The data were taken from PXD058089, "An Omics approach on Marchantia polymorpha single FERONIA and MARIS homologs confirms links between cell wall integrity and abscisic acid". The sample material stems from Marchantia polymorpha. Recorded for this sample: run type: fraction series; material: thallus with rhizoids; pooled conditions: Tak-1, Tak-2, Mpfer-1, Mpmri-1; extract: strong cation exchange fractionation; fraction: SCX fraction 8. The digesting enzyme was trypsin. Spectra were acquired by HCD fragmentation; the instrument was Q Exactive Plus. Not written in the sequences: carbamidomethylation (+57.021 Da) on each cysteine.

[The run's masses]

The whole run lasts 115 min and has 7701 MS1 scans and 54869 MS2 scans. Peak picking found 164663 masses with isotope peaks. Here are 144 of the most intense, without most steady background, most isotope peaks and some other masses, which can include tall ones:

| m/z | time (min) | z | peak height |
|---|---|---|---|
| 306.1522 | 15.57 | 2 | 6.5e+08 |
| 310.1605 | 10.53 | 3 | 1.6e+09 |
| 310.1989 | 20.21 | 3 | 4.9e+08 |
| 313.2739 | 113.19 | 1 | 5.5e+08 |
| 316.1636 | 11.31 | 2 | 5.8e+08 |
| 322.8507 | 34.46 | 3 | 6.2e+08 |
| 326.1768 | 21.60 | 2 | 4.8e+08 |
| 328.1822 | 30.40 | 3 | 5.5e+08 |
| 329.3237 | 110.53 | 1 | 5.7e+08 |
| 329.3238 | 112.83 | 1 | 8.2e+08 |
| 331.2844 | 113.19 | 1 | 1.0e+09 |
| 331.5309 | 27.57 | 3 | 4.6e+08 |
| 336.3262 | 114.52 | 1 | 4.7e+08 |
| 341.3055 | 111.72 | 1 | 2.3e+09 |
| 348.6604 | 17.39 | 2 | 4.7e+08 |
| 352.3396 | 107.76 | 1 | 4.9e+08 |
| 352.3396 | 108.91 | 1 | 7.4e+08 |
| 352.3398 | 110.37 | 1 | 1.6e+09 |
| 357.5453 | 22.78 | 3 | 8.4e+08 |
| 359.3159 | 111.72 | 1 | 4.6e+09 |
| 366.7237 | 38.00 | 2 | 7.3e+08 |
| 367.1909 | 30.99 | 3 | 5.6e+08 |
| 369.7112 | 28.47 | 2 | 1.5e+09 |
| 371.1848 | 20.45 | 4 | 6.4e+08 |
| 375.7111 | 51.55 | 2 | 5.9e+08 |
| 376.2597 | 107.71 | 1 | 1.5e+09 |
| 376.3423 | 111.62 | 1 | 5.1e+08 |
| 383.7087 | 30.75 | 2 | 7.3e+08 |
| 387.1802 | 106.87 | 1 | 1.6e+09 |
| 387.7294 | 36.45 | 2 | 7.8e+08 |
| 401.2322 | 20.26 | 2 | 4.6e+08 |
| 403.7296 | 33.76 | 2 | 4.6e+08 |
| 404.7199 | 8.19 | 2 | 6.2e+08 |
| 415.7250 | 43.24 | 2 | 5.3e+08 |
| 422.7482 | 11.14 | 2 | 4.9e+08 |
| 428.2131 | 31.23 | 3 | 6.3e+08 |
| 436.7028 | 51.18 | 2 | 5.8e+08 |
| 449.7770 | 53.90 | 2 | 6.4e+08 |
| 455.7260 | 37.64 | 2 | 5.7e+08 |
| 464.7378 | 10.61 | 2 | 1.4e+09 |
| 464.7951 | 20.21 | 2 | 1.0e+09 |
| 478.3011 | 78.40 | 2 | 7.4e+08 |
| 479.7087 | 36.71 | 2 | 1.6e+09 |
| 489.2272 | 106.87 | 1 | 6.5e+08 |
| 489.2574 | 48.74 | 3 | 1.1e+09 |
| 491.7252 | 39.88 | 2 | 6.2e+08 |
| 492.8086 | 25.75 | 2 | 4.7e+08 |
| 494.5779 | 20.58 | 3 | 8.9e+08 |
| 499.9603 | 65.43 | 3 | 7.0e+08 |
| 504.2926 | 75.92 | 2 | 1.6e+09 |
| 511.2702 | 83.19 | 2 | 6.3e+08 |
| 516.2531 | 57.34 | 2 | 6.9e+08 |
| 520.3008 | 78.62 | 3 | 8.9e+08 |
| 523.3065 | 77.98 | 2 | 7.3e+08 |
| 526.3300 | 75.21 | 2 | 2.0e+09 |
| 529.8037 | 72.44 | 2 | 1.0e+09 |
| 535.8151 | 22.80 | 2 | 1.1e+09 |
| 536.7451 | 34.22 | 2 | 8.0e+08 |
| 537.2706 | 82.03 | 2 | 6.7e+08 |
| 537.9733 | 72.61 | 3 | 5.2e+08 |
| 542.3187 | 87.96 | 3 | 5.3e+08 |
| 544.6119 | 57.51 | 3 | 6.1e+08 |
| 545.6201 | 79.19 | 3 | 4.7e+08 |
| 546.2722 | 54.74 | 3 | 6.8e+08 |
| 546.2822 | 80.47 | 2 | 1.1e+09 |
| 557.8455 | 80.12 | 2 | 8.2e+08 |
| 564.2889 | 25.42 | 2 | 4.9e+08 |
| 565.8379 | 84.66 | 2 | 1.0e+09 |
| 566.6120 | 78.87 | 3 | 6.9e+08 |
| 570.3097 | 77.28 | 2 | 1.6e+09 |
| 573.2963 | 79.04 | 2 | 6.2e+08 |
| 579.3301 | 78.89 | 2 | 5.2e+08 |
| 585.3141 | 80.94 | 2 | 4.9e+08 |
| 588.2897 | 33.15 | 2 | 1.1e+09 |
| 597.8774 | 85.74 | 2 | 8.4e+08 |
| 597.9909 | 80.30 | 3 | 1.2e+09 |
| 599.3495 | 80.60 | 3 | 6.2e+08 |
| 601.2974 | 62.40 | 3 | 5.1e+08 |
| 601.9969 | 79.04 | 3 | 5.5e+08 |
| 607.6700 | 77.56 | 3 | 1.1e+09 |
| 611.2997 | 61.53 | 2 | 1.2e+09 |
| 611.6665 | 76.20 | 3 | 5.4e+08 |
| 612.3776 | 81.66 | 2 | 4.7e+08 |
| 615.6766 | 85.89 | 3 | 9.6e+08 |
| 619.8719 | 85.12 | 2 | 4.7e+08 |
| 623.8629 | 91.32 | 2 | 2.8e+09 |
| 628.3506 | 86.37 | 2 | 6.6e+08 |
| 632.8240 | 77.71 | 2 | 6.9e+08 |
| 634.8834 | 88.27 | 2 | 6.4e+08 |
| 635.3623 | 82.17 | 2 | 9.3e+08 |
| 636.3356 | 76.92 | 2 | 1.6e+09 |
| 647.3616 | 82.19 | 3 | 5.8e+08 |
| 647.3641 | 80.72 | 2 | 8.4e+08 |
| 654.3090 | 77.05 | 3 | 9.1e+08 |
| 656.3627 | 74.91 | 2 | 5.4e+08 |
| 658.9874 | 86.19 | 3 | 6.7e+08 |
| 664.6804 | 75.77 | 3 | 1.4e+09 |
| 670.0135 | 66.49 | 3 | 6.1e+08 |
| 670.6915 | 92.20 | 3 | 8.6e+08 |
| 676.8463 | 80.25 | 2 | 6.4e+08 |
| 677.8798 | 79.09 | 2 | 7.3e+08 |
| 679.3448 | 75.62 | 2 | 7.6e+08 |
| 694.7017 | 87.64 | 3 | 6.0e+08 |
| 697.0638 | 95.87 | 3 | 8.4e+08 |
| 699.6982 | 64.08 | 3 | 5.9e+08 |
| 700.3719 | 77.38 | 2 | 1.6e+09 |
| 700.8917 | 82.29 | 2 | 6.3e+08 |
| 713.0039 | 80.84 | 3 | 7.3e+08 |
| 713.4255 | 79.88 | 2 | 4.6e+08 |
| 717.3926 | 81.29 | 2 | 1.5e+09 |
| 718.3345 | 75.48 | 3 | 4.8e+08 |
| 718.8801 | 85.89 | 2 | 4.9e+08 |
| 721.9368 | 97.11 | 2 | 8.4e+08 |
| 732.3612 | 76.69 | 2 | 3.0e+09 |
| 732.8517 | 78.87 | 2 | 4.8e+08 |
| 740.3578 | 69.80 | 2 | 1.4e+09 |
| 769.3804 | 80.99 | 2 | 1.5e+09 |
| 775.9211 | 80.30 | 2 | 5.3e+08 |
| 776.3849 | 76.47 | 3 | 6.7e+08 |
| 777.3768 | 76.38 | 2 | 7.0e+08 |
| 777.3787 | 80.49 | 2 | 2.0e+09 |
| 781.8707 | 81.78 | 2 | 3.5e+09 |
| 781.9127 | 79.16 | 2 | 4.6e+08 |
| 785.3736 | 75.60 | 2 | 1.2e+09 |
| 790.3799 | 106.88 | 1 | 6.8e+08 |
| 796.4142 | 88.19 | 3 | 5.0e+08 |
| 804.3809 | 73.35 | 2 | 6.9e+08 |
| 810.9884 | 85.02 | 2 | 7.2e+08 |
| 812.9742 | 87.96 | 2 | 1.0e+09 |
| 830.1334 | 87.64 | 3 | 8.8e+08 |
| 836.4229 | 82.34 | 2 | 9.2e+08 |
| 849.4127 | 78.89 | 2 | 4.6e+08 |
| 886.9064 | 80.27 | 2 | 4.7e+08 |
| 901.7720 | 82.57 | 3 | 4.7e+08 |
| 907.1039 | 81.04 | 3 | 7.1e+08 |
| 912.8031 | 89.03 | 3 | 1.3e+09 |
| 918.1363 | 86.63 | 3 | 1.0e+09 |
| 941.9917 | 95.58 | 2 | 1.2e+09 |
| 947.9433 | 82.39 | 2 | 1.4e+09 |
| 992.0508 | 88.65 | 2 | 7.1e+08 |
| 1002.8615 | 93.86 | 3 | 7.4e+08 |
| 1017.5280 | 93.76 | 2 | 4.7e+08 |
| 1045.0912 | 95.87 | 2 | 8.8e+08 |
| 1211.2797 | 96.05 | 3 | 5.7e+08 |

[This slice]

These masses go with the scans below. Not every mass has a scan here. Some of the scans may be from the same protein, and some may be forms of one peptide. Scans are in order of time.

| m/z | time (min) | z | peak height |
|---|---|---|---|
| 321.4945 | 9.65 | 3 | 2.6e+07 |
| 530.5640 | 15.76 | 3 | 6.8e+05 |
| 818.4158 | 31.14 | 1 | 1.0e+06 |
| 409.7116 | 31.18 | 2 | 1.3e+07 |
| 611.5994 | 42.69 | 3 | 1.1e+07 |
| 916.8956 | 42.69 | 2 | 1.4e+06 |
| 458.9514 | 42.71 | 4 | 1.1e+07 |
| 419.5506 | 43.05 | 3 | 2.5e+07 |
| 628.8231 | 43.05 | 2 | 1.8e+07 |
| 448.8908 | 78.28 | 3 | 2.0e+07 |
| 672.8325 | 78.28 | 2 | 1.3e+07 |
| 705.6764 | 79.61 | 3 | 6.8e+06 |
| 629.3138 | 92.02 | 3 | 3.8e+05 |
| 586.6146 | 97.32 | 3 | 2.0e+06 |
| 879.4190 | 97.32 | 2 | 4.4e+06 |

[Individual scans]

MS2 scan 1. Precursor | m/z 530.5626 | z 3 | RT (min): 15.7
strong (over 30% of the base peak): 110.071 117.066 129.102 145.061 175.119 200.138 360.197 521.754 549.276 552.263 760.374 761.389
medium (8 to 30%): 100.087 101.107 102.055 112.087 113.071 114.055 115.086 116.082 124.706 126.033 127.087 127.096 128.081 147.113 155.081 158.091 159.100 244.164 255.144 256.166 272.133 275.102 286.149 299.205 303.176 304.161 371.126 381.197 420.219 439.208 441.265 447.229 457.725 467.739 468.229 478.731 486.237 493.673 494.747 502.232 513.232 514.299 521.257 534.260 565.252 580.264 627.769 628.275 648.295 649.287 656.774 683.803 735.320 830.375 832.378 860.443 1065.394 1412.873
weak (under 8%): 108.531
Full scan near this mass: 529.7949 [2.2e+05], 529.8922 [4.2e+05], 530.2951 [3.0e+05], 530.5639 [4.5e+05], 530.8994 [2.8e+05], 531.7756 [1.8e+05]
Peptide: unidentified

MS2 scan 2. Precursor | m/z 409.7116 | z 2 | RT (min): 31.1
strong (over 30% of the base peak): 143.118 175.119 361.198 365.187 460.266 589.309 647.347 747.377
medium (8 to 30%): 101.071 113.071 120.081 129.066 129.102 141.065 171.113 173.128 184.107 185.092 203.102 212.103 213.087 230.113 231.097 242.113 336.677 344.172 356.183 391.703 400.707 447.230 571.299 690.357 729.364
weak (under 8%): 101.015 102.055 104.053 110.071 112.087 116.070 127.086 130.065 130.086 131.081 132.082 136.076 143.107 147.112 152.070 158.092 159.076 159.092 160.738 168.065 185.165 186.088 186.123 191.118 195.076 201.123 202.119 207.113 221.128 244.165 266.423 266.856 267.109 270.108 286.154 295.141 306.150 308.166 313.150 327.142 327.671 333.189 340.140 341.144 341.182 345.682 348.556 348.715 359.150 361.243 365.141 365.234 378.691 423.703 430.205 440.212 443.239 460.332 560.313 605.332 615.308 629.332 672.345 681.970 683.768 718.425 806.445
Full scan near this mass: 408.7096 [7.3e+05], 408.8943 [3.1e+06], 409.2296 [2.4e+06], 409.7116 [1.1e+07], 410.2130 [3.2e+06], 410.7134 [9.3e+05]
Peptide: AGTEVWR (prob. 99%)
Protein: HP domain-containing protein (MARPO_0061s0057, A0A2R6WSG5)
Peak labels:
175.119 y1
361.198 y2
460.266 y3
589.309 y4
690.357 y5
345.682 y5²⁺
747.377 y6
129.066 b2
230.113 b3
158.092 y1-NH3
344.172 y2-NH3
443.239 y3-NH3
571.299 y4-H2O
286.154 y4-H2O²⁺
672.345 y5-H2O
336.677 y5-H2O²⁺
729.364 y6-H2O
365.187 y6-H2O²⁺
212.103 b3-H2O
341.144 b4-H2O
440.212 b5-H2O
101.071 a2
202.119 a3
400.707 precursor-H2O²⁺
131.081 internal GT-CO
141.065 internal GT-H2O
159.076 internal GT
203.102 internal TE-CO
213.087 internal TE-H2O
231.097 internal TE
102.055 imm E
112.087 imm R-NH3
159.092 imm W

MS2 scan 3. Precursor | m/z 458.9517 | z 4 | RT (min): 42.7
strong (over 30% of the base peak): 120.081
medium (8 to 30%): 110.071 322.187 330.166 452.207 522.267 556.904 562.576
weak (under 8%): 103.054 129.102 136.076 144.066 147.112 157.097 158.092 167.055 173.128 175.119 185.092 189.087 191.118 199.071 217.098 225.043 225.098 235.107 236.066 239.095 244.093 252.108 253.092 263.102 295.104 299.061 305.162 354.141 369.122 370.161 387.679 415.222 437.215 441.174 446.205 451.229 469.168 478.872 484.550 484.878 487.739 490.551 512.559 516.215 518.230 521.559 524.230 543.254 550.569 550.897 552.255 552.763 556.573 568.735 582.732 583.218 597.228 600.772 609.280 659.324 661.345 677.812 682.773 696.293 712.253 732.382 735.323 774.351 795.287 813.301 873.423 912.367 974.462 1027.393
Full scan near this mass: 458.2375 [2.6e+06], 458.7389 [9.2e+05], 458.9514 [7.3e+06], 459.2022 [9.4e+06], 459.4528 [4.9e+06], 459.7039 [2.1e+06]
Peptide: FDTDHNETVDHAEFR (prob. 99%)
Protein: EF-hand domain-containing protein (AXG93_1027s1020, A0A176W318)
Peak labels:
175.119 y1
322.187 y2
451.229 y3
522.267 y4
659.324 y5
330.166 y5²⁺
774.351 y6
387.679 y6²⁺
873.423 y7
437.215 y7²⁺
974.462 y8
487.739 y8²⁺
552.255 y9²⁺
609.280 y10²⁺
677.812 y11²⁺
452.207 y11³⁺
735.323 y12²⁺
490.551 y12³⁺
524.230 y13³⁺
562.576 y14³⁺
263.102 b2
158.092 y1-NH3
305.162 y2-NH3
543.254 y9-H2O²⁺
600.772 y10-NH3²⁺
682.773 b12-H2O²⁺
235.107 a2
225.098 internal DH-CO
244.093 internal NE
252.108 internal HN
253.092 internal DH
354.141 internal TDH
469.168 internal DTDH
110.071 imm H
120.081 imm F

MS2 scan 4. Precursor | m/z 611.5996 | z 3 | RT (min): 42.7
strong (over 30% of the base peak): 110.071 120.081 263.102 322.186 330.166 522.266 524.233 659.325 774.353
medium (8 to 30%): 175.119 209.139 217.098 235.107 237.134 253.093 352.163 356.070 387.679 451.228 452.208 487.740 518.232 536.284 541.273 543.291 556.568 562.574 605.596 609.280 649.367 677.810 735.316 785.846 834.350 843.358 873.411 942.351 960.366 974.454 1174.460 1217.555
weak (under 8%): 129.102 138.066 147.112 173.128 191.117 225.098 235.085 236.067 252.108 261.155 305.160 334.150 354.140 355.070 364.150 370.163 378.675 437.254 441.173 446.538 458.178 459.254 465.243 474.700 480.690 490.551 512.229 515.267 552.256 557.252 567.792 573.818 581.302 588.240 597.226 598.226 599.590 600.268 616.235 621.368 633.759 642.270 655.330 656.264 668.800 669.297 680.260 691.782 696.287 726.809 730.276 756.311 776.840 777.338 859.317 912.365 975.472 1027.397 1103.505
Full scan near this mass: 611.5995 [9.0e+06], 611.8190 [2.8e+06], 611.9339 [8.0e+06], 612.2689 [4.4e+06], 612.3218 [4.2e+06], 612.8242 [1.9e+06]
The same neutral mass as scan 3, at another charge and at about the same time. The peaks in common include that scan's y8²⁺, y9²⁺, y10²⁺, y11²⁺, y12²⁺, y12³⁺, y13³⁺ and y14³⁺.
Peptide: FDTDHNETVDHAEFR (prob. 99%)
Protein: EF-hand domain-containing protein (AXG93_1027s1020, A0A176W318)
Peak labels:
175.119 y1
322.186 y2
451.228 y3
522.266 y4
659.325 y5
330.166 y5²⁺
774.353 y6
387.679 y6²⁺
873.411 y7
487.740 y8²⁺
1103.505 y9
552.256 y9²⁺
1217.555 y10
609.280 y10²⁺
677.810 y11²⁺
735.316 y12²⁺
490.551 y12³⁺
785.846 y13²⁺
524.233 y13³⁺
843.358 y14²⁺
562.574 y14³⁺
263.102 b2
364.150 b3
616.235 b5
730.276 b6
859.317 b7
960.366 b8
480.690 b8²⁺
1174.460 b10
656.264 b11²⁺
691.782 b12²⁺
756.311 b13²⁺
305.160 y2-NH3
378.675 y6-H2O²⁺
600.268 y10-H2O²⁺
668.800 y11-H2O²⁺
669.297 y11-NH3²⁺
726.809 y12-NH3²⁺
776.840 y13-H2O²⁺
777.338 y13-NH3²⁺
834.350 y14-H2O²⁺
598.226 b5-H2O
942.351 b8-H2O
235.107 a2
588.240 a5
605.596 precursor-H2O³⁺
225.098 internal DH-CO
252.108 internal HN
253.093 internal DH
352.163 internal VDH
354.140 internal TDH
110.071 imm H
120.081 imm F

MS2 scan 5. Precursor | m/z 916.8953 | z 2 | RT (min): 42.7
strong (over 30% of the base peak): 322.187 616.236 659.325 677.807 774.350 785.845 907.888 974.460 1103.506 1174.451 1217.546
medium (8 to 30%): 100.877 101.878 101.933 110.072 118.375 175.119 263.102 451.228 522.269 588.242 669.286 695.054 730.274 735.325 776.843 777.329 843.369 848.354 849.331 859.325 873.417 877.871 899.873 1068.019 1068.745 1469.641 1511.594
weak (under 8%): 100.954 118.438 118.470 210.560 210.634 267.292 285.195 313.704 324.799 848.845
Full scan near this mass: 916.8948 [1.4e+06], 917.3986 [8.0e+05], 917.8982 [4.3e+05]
Same neutral mass as scan 4, at another charge and at about the same time. Shared peaks include scan 4's y6, y7, y9, y10, y11²⁺, y12²⁺, y13²⁺ and y14²⁺.
Peptide: FDTDHNETVDHAEFR (prob. 99%)
Protein: EF-hand domain-containing protein (AXG93_1027s1020, A0A176W318)
Peak labels:
175.119 y1
322.187 y2
451.228 y3
522.269 y4
659.325 y5
774.350 y6
873.417 y7
974.460 y8
1103.506 y9
1217.546 y10
677.807 y11²⁺
1469.641 y12
735.325 y12²⁺
785.845 y13²⁺
843.369 y14²⁺
263.102 b2
616.236 b5
730.274 b6
859.325 b7
1174.451 b10
1511.594 b13
669.286 y11-NH3²⁺
776.843 y13-H2O²⁺
777.329 y13-NH3²⁺
588.242 a5
907.888 precursor-H2O²⁺
110.072 imm H

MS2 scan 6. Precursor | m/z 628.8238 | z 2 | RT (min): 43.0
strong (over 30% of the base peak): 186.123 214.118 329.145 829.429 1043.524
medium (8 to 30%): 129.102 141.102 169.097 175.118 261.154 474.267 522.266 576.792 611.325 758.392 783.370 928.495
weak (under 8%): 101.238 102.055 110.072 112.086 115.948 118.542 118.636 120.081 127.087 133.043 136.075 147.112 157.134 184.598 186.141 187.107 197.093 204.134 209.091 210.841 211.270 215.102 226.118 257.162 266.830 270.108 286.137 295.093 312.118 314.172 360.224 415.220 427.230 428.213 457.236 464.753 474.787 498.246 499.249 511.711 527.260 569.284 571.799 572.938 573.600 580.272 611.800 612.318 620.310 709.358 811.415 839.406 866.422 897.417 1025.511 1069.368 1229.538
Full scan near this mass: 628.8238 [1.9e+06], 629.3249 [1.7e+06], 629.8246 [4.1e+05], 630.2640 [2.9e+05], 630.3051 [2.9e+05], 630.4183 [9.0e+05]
Peptide: NVDVAFHNVGGK (prob. 99%)
Protein: HP domain-containing protein (MARPO_0061s0057, A0A2R6WSG5)
Peak labels:
147.112 y1
204.134 y2
261.154 y3
360.224 y4
474.267 y5
611.325 y6
758.392 y7
829.429 y8
415.220 y8²⁺
928.495 y9
464.753 y9²⁺
1043.524 y10
522.266 y10²⁺
571.799 y11²⁺
214.118 b2
329.145 b3
428.213 b4
499.249 b5
783.370 b7
897.417 b8
527.260 b10²⁺
129.102 y1-H2O
187.107 y2-NH3
457.236 y5-NH3
1025.511 y10-H2O
197.093 b2-NH3
312.118 b3-NH3
186.123 a2
620.310 precursor-NH3²⁺
215.102 internal VD
286.137 internal DVA
314.172 internal VDV
498.246 internal FHNV
110.072 imm H
120.081 imm F

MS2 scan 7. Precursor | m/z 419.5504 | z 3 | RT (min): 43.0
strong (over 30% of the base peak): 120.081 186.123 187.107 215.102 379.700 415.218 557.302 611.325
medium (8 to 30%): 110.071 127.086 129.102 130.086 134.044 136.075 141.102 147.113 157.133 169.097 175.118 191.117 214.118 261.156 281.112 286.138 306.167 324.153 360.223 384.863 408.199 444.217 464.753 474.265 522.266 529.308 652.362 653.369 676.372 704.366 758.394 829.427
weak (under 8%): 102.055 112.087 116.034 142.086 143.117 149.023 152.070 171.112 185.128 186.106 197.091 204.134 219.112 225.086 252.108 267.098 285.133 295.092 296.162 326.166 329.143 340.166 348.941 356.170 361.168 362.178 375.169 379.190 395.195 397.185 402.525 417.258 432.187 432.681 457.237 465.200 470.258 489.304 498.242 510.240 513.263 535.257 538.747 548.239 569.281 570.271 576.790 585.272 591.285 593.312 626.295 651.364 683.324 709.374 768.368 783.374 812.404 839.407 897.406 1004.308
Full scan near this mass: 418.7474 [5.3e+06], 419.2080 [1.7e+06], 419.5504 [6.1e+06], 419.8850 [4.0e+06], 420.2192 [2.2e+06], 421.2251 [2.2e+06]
Same neutral mass as scan 6, in a different charge state and at about the same time. Recurring here: that scan's y4, y5, y6, y7, y8, y8²⁺, y9²⁺ and y10²⁺.
Peptide: NVDVAFHNVGGK (prob. 99%)
Protein: HP domain-containing protein (MARPO_0061s0057, A0A2R6WSG5)
Peak labels:
147.113 y1
204.134 y2
261.156 y3
360.223 y4
474.265 y5
611.325 y6
306.167 y6²⁺
758.394 y7
379.700 y7²⁺
829.427 y8
415.218 y8²⁺
464.753 y9²⁺
522.266 y10²⁺
214.118 b2
329.143 b3
783.374 b7
129.102 y1-H2O
130.086 y1-NH3
187.107 y2-NH3
457.237 y5-NH3
812.404 y8-NH3
513.263 y10-H2O²⁺
197.091 b2-NH3
186.123 a2
143.117 internal VA-CO
171.112 internal VA
191.117 internal AF-CO
215.102 internal VD
219.112 internal AF
252.108 internal HN
285.133 internal FH
286.138 internal DVA
356.170 internal AFH
408.199 internal HNVG
498.242 internal FHNV
110.071 imm H
120.081 imm F

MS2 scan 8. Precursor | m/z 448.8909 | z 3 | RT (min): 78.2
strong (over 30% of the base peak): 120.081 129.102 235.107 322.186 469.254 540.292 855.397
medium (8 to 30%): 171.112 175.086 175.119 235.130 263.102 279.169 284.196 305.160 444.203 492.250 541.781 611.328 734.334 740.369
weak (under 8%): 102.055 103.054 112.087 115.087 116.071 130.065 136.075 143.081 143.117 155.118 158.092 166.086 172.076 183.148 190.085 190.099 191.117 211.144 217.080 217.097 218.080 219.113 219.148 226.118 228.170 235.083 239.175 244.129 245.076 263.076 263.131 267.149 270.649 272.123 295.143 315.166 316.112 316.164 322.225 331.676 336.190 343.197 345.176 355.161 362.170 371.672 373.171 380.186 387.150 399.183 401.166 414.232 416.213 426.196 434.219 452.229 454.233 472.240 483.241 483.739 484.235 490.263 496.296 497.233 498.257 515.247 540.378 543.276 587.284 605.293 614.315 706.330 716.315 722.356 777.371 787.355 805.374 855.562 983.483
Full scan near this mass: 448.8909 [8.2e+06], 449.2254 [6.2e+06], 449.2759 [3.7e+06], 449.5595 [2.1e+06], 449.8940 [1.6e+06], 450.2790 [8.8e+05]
Peptide: DFVKDEAAFFR (prob. 99%)
Protein: EF-hand domain-containing protein (AXG93_1027s1020, A0A176W318)
Peak labels:
175.119 y1
322.186 y2
469.254 y3
235.130 y3²⁺
540.292 y4
270.649 y4²⁺
611.328 y5
740.369 y6
855.397 y7
492.250 y8²⁺
541.781 y9²⁺
263.102 b2
362.170 b3
490.263 b4
605.293 b5
734.334 b6
805.374 b7
158.092 y1-NH3
305.160 y2-NH3
452.229 y3-NH3
722.356 y6-H2O
483.241 y8-H2O²⁺
483.739 y8-NH3²⁺
587.284 b5-H2O
787.355 b7-H2O
235.107 a2
777.371 a7
115.087 internal AA-CO
143.081 internal AA
191.117 internal AF-CO
217.080 internal DE-CO
219.113 internal AF
228.170 internal VK
244.129 internal KD
245.076 internal DE
267.149 internal FF-CO
272.123 internal EAA
295.143 internal FF
316.112 internal DEA
343.197 internal VKD
355.161 internal KDE-H2O
373.171 internal KDE
387.150 internal DEAA
472.240 internal VKDE
102.055 imm E
112.087 imm R-NH3
120.081 imm F

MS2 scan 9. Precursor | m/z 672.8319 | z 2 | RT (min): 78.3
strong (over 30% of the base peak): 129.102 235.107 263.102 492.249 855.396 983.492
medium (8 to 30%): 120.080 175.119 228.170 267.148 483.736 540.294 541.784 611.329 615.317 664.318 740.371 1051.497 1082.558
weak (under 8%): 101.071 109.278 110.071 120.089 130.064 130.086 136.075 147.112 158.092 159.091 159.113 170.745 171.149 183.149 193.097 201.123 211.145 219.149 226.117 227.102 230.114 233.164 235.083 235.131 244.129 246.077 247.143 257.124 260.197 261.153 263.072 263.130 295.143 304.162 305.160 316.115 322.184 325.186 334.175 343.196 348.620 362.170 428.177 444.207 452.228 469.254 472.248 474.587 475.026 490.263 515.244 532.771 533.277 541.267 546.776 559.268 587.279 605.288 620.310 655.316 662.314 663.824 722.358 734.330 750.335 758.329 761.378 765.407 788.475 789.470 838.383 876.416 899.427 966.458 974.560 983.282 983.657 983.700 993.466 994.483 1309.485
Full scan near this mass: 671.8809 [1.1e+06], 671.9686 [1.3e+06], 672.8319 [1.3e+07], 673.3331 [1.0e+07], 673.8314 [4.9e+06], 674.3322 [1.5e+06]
Same neutral mass as scan 8, in a different charge state and at about the same time. Recurring here: that scan's y2, y3, y4, y5, y6, y7, y8²⁺ and y9²⁺.
Peptide: DFVKDEAAFFR (prob. 99%)
Protein: EF-hand domain-containing protein (AXG93_1027s1020, A0A176W318)
Peak labels:
175.119 y1
322.184 y2
469.254 y3
540.294 y4
611.329 y5
740.371 y6
855.396 y7
983.492 y8
492.249 y8²⁺
1082.558 y9
541.784 y9²⁺
615.317 y10²⁺
263.102 b2
362.170 b3
490.263 b4
605.288 b5
734.330 b6
158.092 y1-NH3
305.160 y2-NH3
452.228 y3-NH3
722.358 y6-H2O
966.458 y8-NH3
483.736 y8-NH3²⁺
587.279 b5-H2O
235.107 a2
334.175 a3
663.824 precursor-H2O²⁺
664.318 precursor-NH3²⁺
219.149 internal FV-CO
228.170 internal VK
244.129 internal KD
247.143 internal FV
267.148 internal FF-CO
295.143 internal FF
316.115 internal DEA
343.196 internal VKD
444.207 internal KDEA
120.080 imm F

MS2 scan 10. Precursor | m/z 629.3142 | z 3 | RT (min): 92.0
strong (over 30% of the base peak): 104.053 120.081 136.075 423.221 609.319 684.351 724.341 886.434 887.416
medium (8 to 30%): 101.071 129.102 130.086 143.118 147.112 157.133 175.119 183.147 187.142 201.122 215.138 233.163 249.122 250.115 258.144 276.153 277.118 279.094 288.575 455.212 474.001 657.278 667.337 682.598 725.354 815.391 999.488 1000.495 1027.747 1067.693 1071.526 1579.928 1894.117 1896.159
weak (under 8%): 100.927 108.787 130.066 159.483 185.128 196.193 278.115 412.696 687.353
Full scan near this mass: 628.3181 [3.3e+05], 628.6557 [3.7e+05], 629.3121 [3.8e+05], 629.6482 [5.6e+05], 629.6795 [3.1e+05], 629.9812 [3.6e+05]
Peptide: KTPDELMAIYDSVFEK (prob. 99%)
Protein: EF-hand domain-containing protein (AXG93_1027s1020, A0A176W318)
Peak labels:
147.112 y1
276.153 y2
423.221 y3
609.319 y5
724.341 y6
887.416 y7
1000.495 y8
1071.526 y9
684.351 b6
815.391 b7
886.434 b8
129.102 y1-H2O
130.086 y1-NH3
258.144 y2-H2O
130.066 y2-NH3²⁺
667.337 b6-NH3
157.133 internal AI-CO
185.128 internal AI
249.122 internal FE-CO
277.118 internal FE
279.094 internal YD
455.212 internal PDEL
104.053 imm M
120.081 imm F
136.075 imm Y

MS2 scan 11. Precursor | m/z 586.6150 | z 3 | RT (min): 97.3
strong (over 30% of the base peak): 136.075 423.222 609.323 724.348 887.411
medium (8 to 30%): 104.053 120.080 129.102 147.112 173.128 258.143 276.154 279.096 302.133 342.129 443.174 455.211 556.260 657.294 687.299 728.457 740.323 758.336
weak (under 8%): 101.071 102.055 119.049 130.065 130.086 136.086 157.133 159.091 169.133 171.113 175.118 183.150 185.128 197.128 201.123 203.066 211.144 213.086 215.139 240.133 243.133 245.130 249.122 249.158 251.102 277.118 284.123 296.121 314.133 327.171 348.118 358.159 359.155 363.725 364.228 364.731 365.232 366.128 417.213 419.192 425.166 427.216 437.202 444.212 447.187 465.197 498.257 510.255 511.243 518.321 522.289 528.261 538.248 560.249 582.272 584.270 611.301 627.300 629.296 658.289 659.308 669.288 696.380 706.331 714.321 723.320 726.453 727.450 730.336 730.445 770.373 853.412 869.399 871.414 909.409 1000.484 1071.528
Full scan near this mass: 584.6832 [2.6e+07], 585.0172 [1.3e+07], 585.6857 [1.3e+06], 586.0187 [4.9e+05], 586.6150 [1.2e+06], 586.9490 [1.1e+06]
Relative to scan 10, the neutral mass is about 128.10 Da lighter. Recurring here: scan 10's y1, y2, y3, y5, y6, y7, y8 and y9. Shifted by that mass: that scan's b6 to 556.260 (b5 here), b7 to 687.299 (b6 here), b8 to 758.336 (b7 here).
Peptide: TPDELMAIYDSVFEK (prob. 99%)
Protein: EF-hand domain-containing protein (AXG93_1027s1020, A0A176W318)
Peak labels:
147.112 y1
276.154 y2
423.222 y3
522.289 y4
609.323 y5
724.348 y6
887.411 y7
444.212 y7²⁺
1000.484 y8
1071.528 y9
314.133 b3
443.174 b4
556.260 b5
687.299 b6
758.336 b7
871.414 b8
129.102 y1-H2O
130.086 y1-NH3
258.143 y2-H2O
706.331 y6-H2O
869.399 y7-H2O
296.121 b3-H2O
425.166 b4-H2O
538.248 b5-H2O
669.288 b6-H2O
740.323 b7-H2O
853.412 b8-H2O
171.113 a2
528.261 a5
659.308 a6
730.336 a7
157.133 internal AI-CO
185.128 internal AI
203.066 internal DS
213.086 internal PD
215.139 internal EL-CO
243.133 internal EL
245.130 internal LM
249.122 internal FE-CO
251.102 internal YD-CO
277.118 internal FE
279.096 internal YD
284.123 internal DSV-H2O
302.133 internal DSV
342.129 internal PDE
348.118 internal YDS-H2O
358.159 internal DEL
366.128 internal YDS
455.211 internal PDEL
465.197 internal YDSV
102.055 imm E
104.053 imm M
120.080 imm F
136.075 imm Y

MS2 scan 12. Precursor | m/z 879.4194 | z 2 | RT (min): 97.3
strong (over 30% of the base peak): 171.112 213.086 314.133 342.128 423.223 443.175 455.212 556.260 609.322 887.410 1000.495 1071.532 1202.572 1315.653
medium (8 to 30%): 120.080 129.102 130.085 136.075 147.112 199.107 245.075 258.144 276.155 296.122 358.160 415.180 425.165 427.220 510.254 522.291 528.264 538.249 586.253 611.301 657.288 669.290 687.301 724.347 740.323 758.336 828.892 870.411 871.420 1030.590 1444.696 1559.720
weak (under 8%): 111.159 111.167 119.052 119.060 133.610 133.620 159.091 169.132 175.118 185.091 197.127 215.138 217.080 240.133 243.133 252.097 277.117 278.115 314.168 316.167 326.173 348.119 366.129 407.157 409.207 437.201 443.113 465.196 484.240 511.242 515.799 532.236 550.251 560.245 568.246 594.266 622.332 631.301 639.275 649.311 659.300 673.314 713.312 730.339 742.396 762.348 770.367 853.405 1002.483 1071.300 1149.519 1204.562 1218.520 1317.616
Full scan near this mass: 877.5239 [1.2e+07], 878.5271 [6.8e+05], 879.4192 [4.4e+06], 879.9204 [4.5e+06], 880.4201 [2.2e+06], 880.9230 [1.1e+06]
The same neutral mass as scan 11, in a different charge state and at about the same time. Recurring here: scan 11's y2, y3, y4, y5, y6, y7, y8 and y9.
Peptide: TPDELMAIYDSVFEK (prob. 99%)
Protein: EF-hand domain-containing protein (AXG93_1027s1020, A0A176W318)
Peak labels:
147.112 y1
276.155 y2
423.223 y3
522.291 y4
609.322 y5
724.347 y6
887.410 y7
1000.495 y8
1071.532 y9
1202.572 y10
1315.653 y11
1444.696 y12
1559.720 y13
828.892 y14²⁺
199.107 b2
314.133 b3
443.175 b4
556.260 b5
687.301 b6
758.336 b7
871.420 b8
1149.519 b10
129.102 y1-H2O
130.085 y1-NH3
258.144 y2-H2O
296.122 b3-H2O
425.165 b4-H2O
538.249 b5-H2O
669.290 b6-H2O
740.323 b7-H2O
853.405 b8-H2O
1218.520 b11-H2O
171.112 a2
415.180 a4
528.264 a5
659.300 a6
730.339 a7
870.411 precursor-H2O²⁺
185.091 internal PD-CO
213.086 internal PD
215.138 internal EL-CO
217.080 internal DE-CO
243.133 internal EL
245.075 internal DE
277.117 internal FE
316.167 internal LMA
342.128 internal PDE
348.119 internal YDS-H2O
358.160 internal DEL
366.129 internal YDS
455.212 internal PDEL
465.196 internal YDSV
586.253 internal PDELM
657.288 internal PDELMA
120.080 imm F
136.075 imm Y

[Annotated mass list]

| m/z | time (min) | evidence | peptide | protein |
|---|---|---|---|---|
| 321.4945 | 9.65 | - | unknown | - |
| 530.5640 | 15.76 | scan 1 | unknown | - |
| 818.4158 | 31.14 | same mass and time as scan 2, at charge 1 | AGTEVWR | HP domain-containing protein (A0A2R6WSG5) |
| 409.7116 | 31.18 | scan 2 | AGTEVWR | HP domain-containing protein (A0A2R6WSG5) |
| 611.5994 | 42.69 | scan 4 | FDTDHNETVDHAEFR | EF-hand domain-containing protein (A0A176W318) |
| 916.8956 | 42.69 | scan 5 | FDTDHNETVDHAEFR | EF-hand domain-containing protein (A0A176W318) |
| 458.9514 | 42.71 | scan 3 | FDTDHNETVDHAEFR | EF-hand domain-containing protein (A0A176W318) |
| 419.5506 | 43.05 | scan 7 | NVDVAFHNVGGK | HP domain-containing protein (A0A2R6WSG5) |
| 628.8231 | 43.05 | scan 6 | NVDVAFHNVGGK | HP domain-containing protein (A0A2R6WSG5) |
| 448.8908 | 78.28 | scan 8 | DFVKDEAAFFR | EF-hand domain-containing protein (A0A176W318) |
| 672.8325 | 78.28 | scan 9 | DFVKDEAAFFR | EF-hand domain-containing protein (A0A176W318) |
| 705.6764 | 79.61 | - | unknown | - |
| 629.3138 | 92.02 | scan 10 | KTPDELMAIYDSVFEK | EF-hand domain-containing protein (A0A176W318) |
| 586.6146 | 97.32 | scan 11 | TPDELMAIYDSVFEK | EF-hand domain-containing protein (A0A176W318) |
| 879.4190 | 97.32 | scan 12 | TPDELMAIYDSVFEK | EF-hand domain-containing protein (A0A176W318) |

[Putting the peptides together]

- Scans 2, 6 and 7: 2 peptides of HP domain-containing protein (MARPO_0061s0057, A0A2R6WSG5). These scans cover residues 7-25 of its 909 residues.
- Scans 3, 4, 5, 8, 9, 10, 11 and 12: 4 peptides of EF-hand domain-containing protein (AXG93_1027s1020, A0A176W318). These scans cover residues 13-23 and 65-95 of its 191 residues.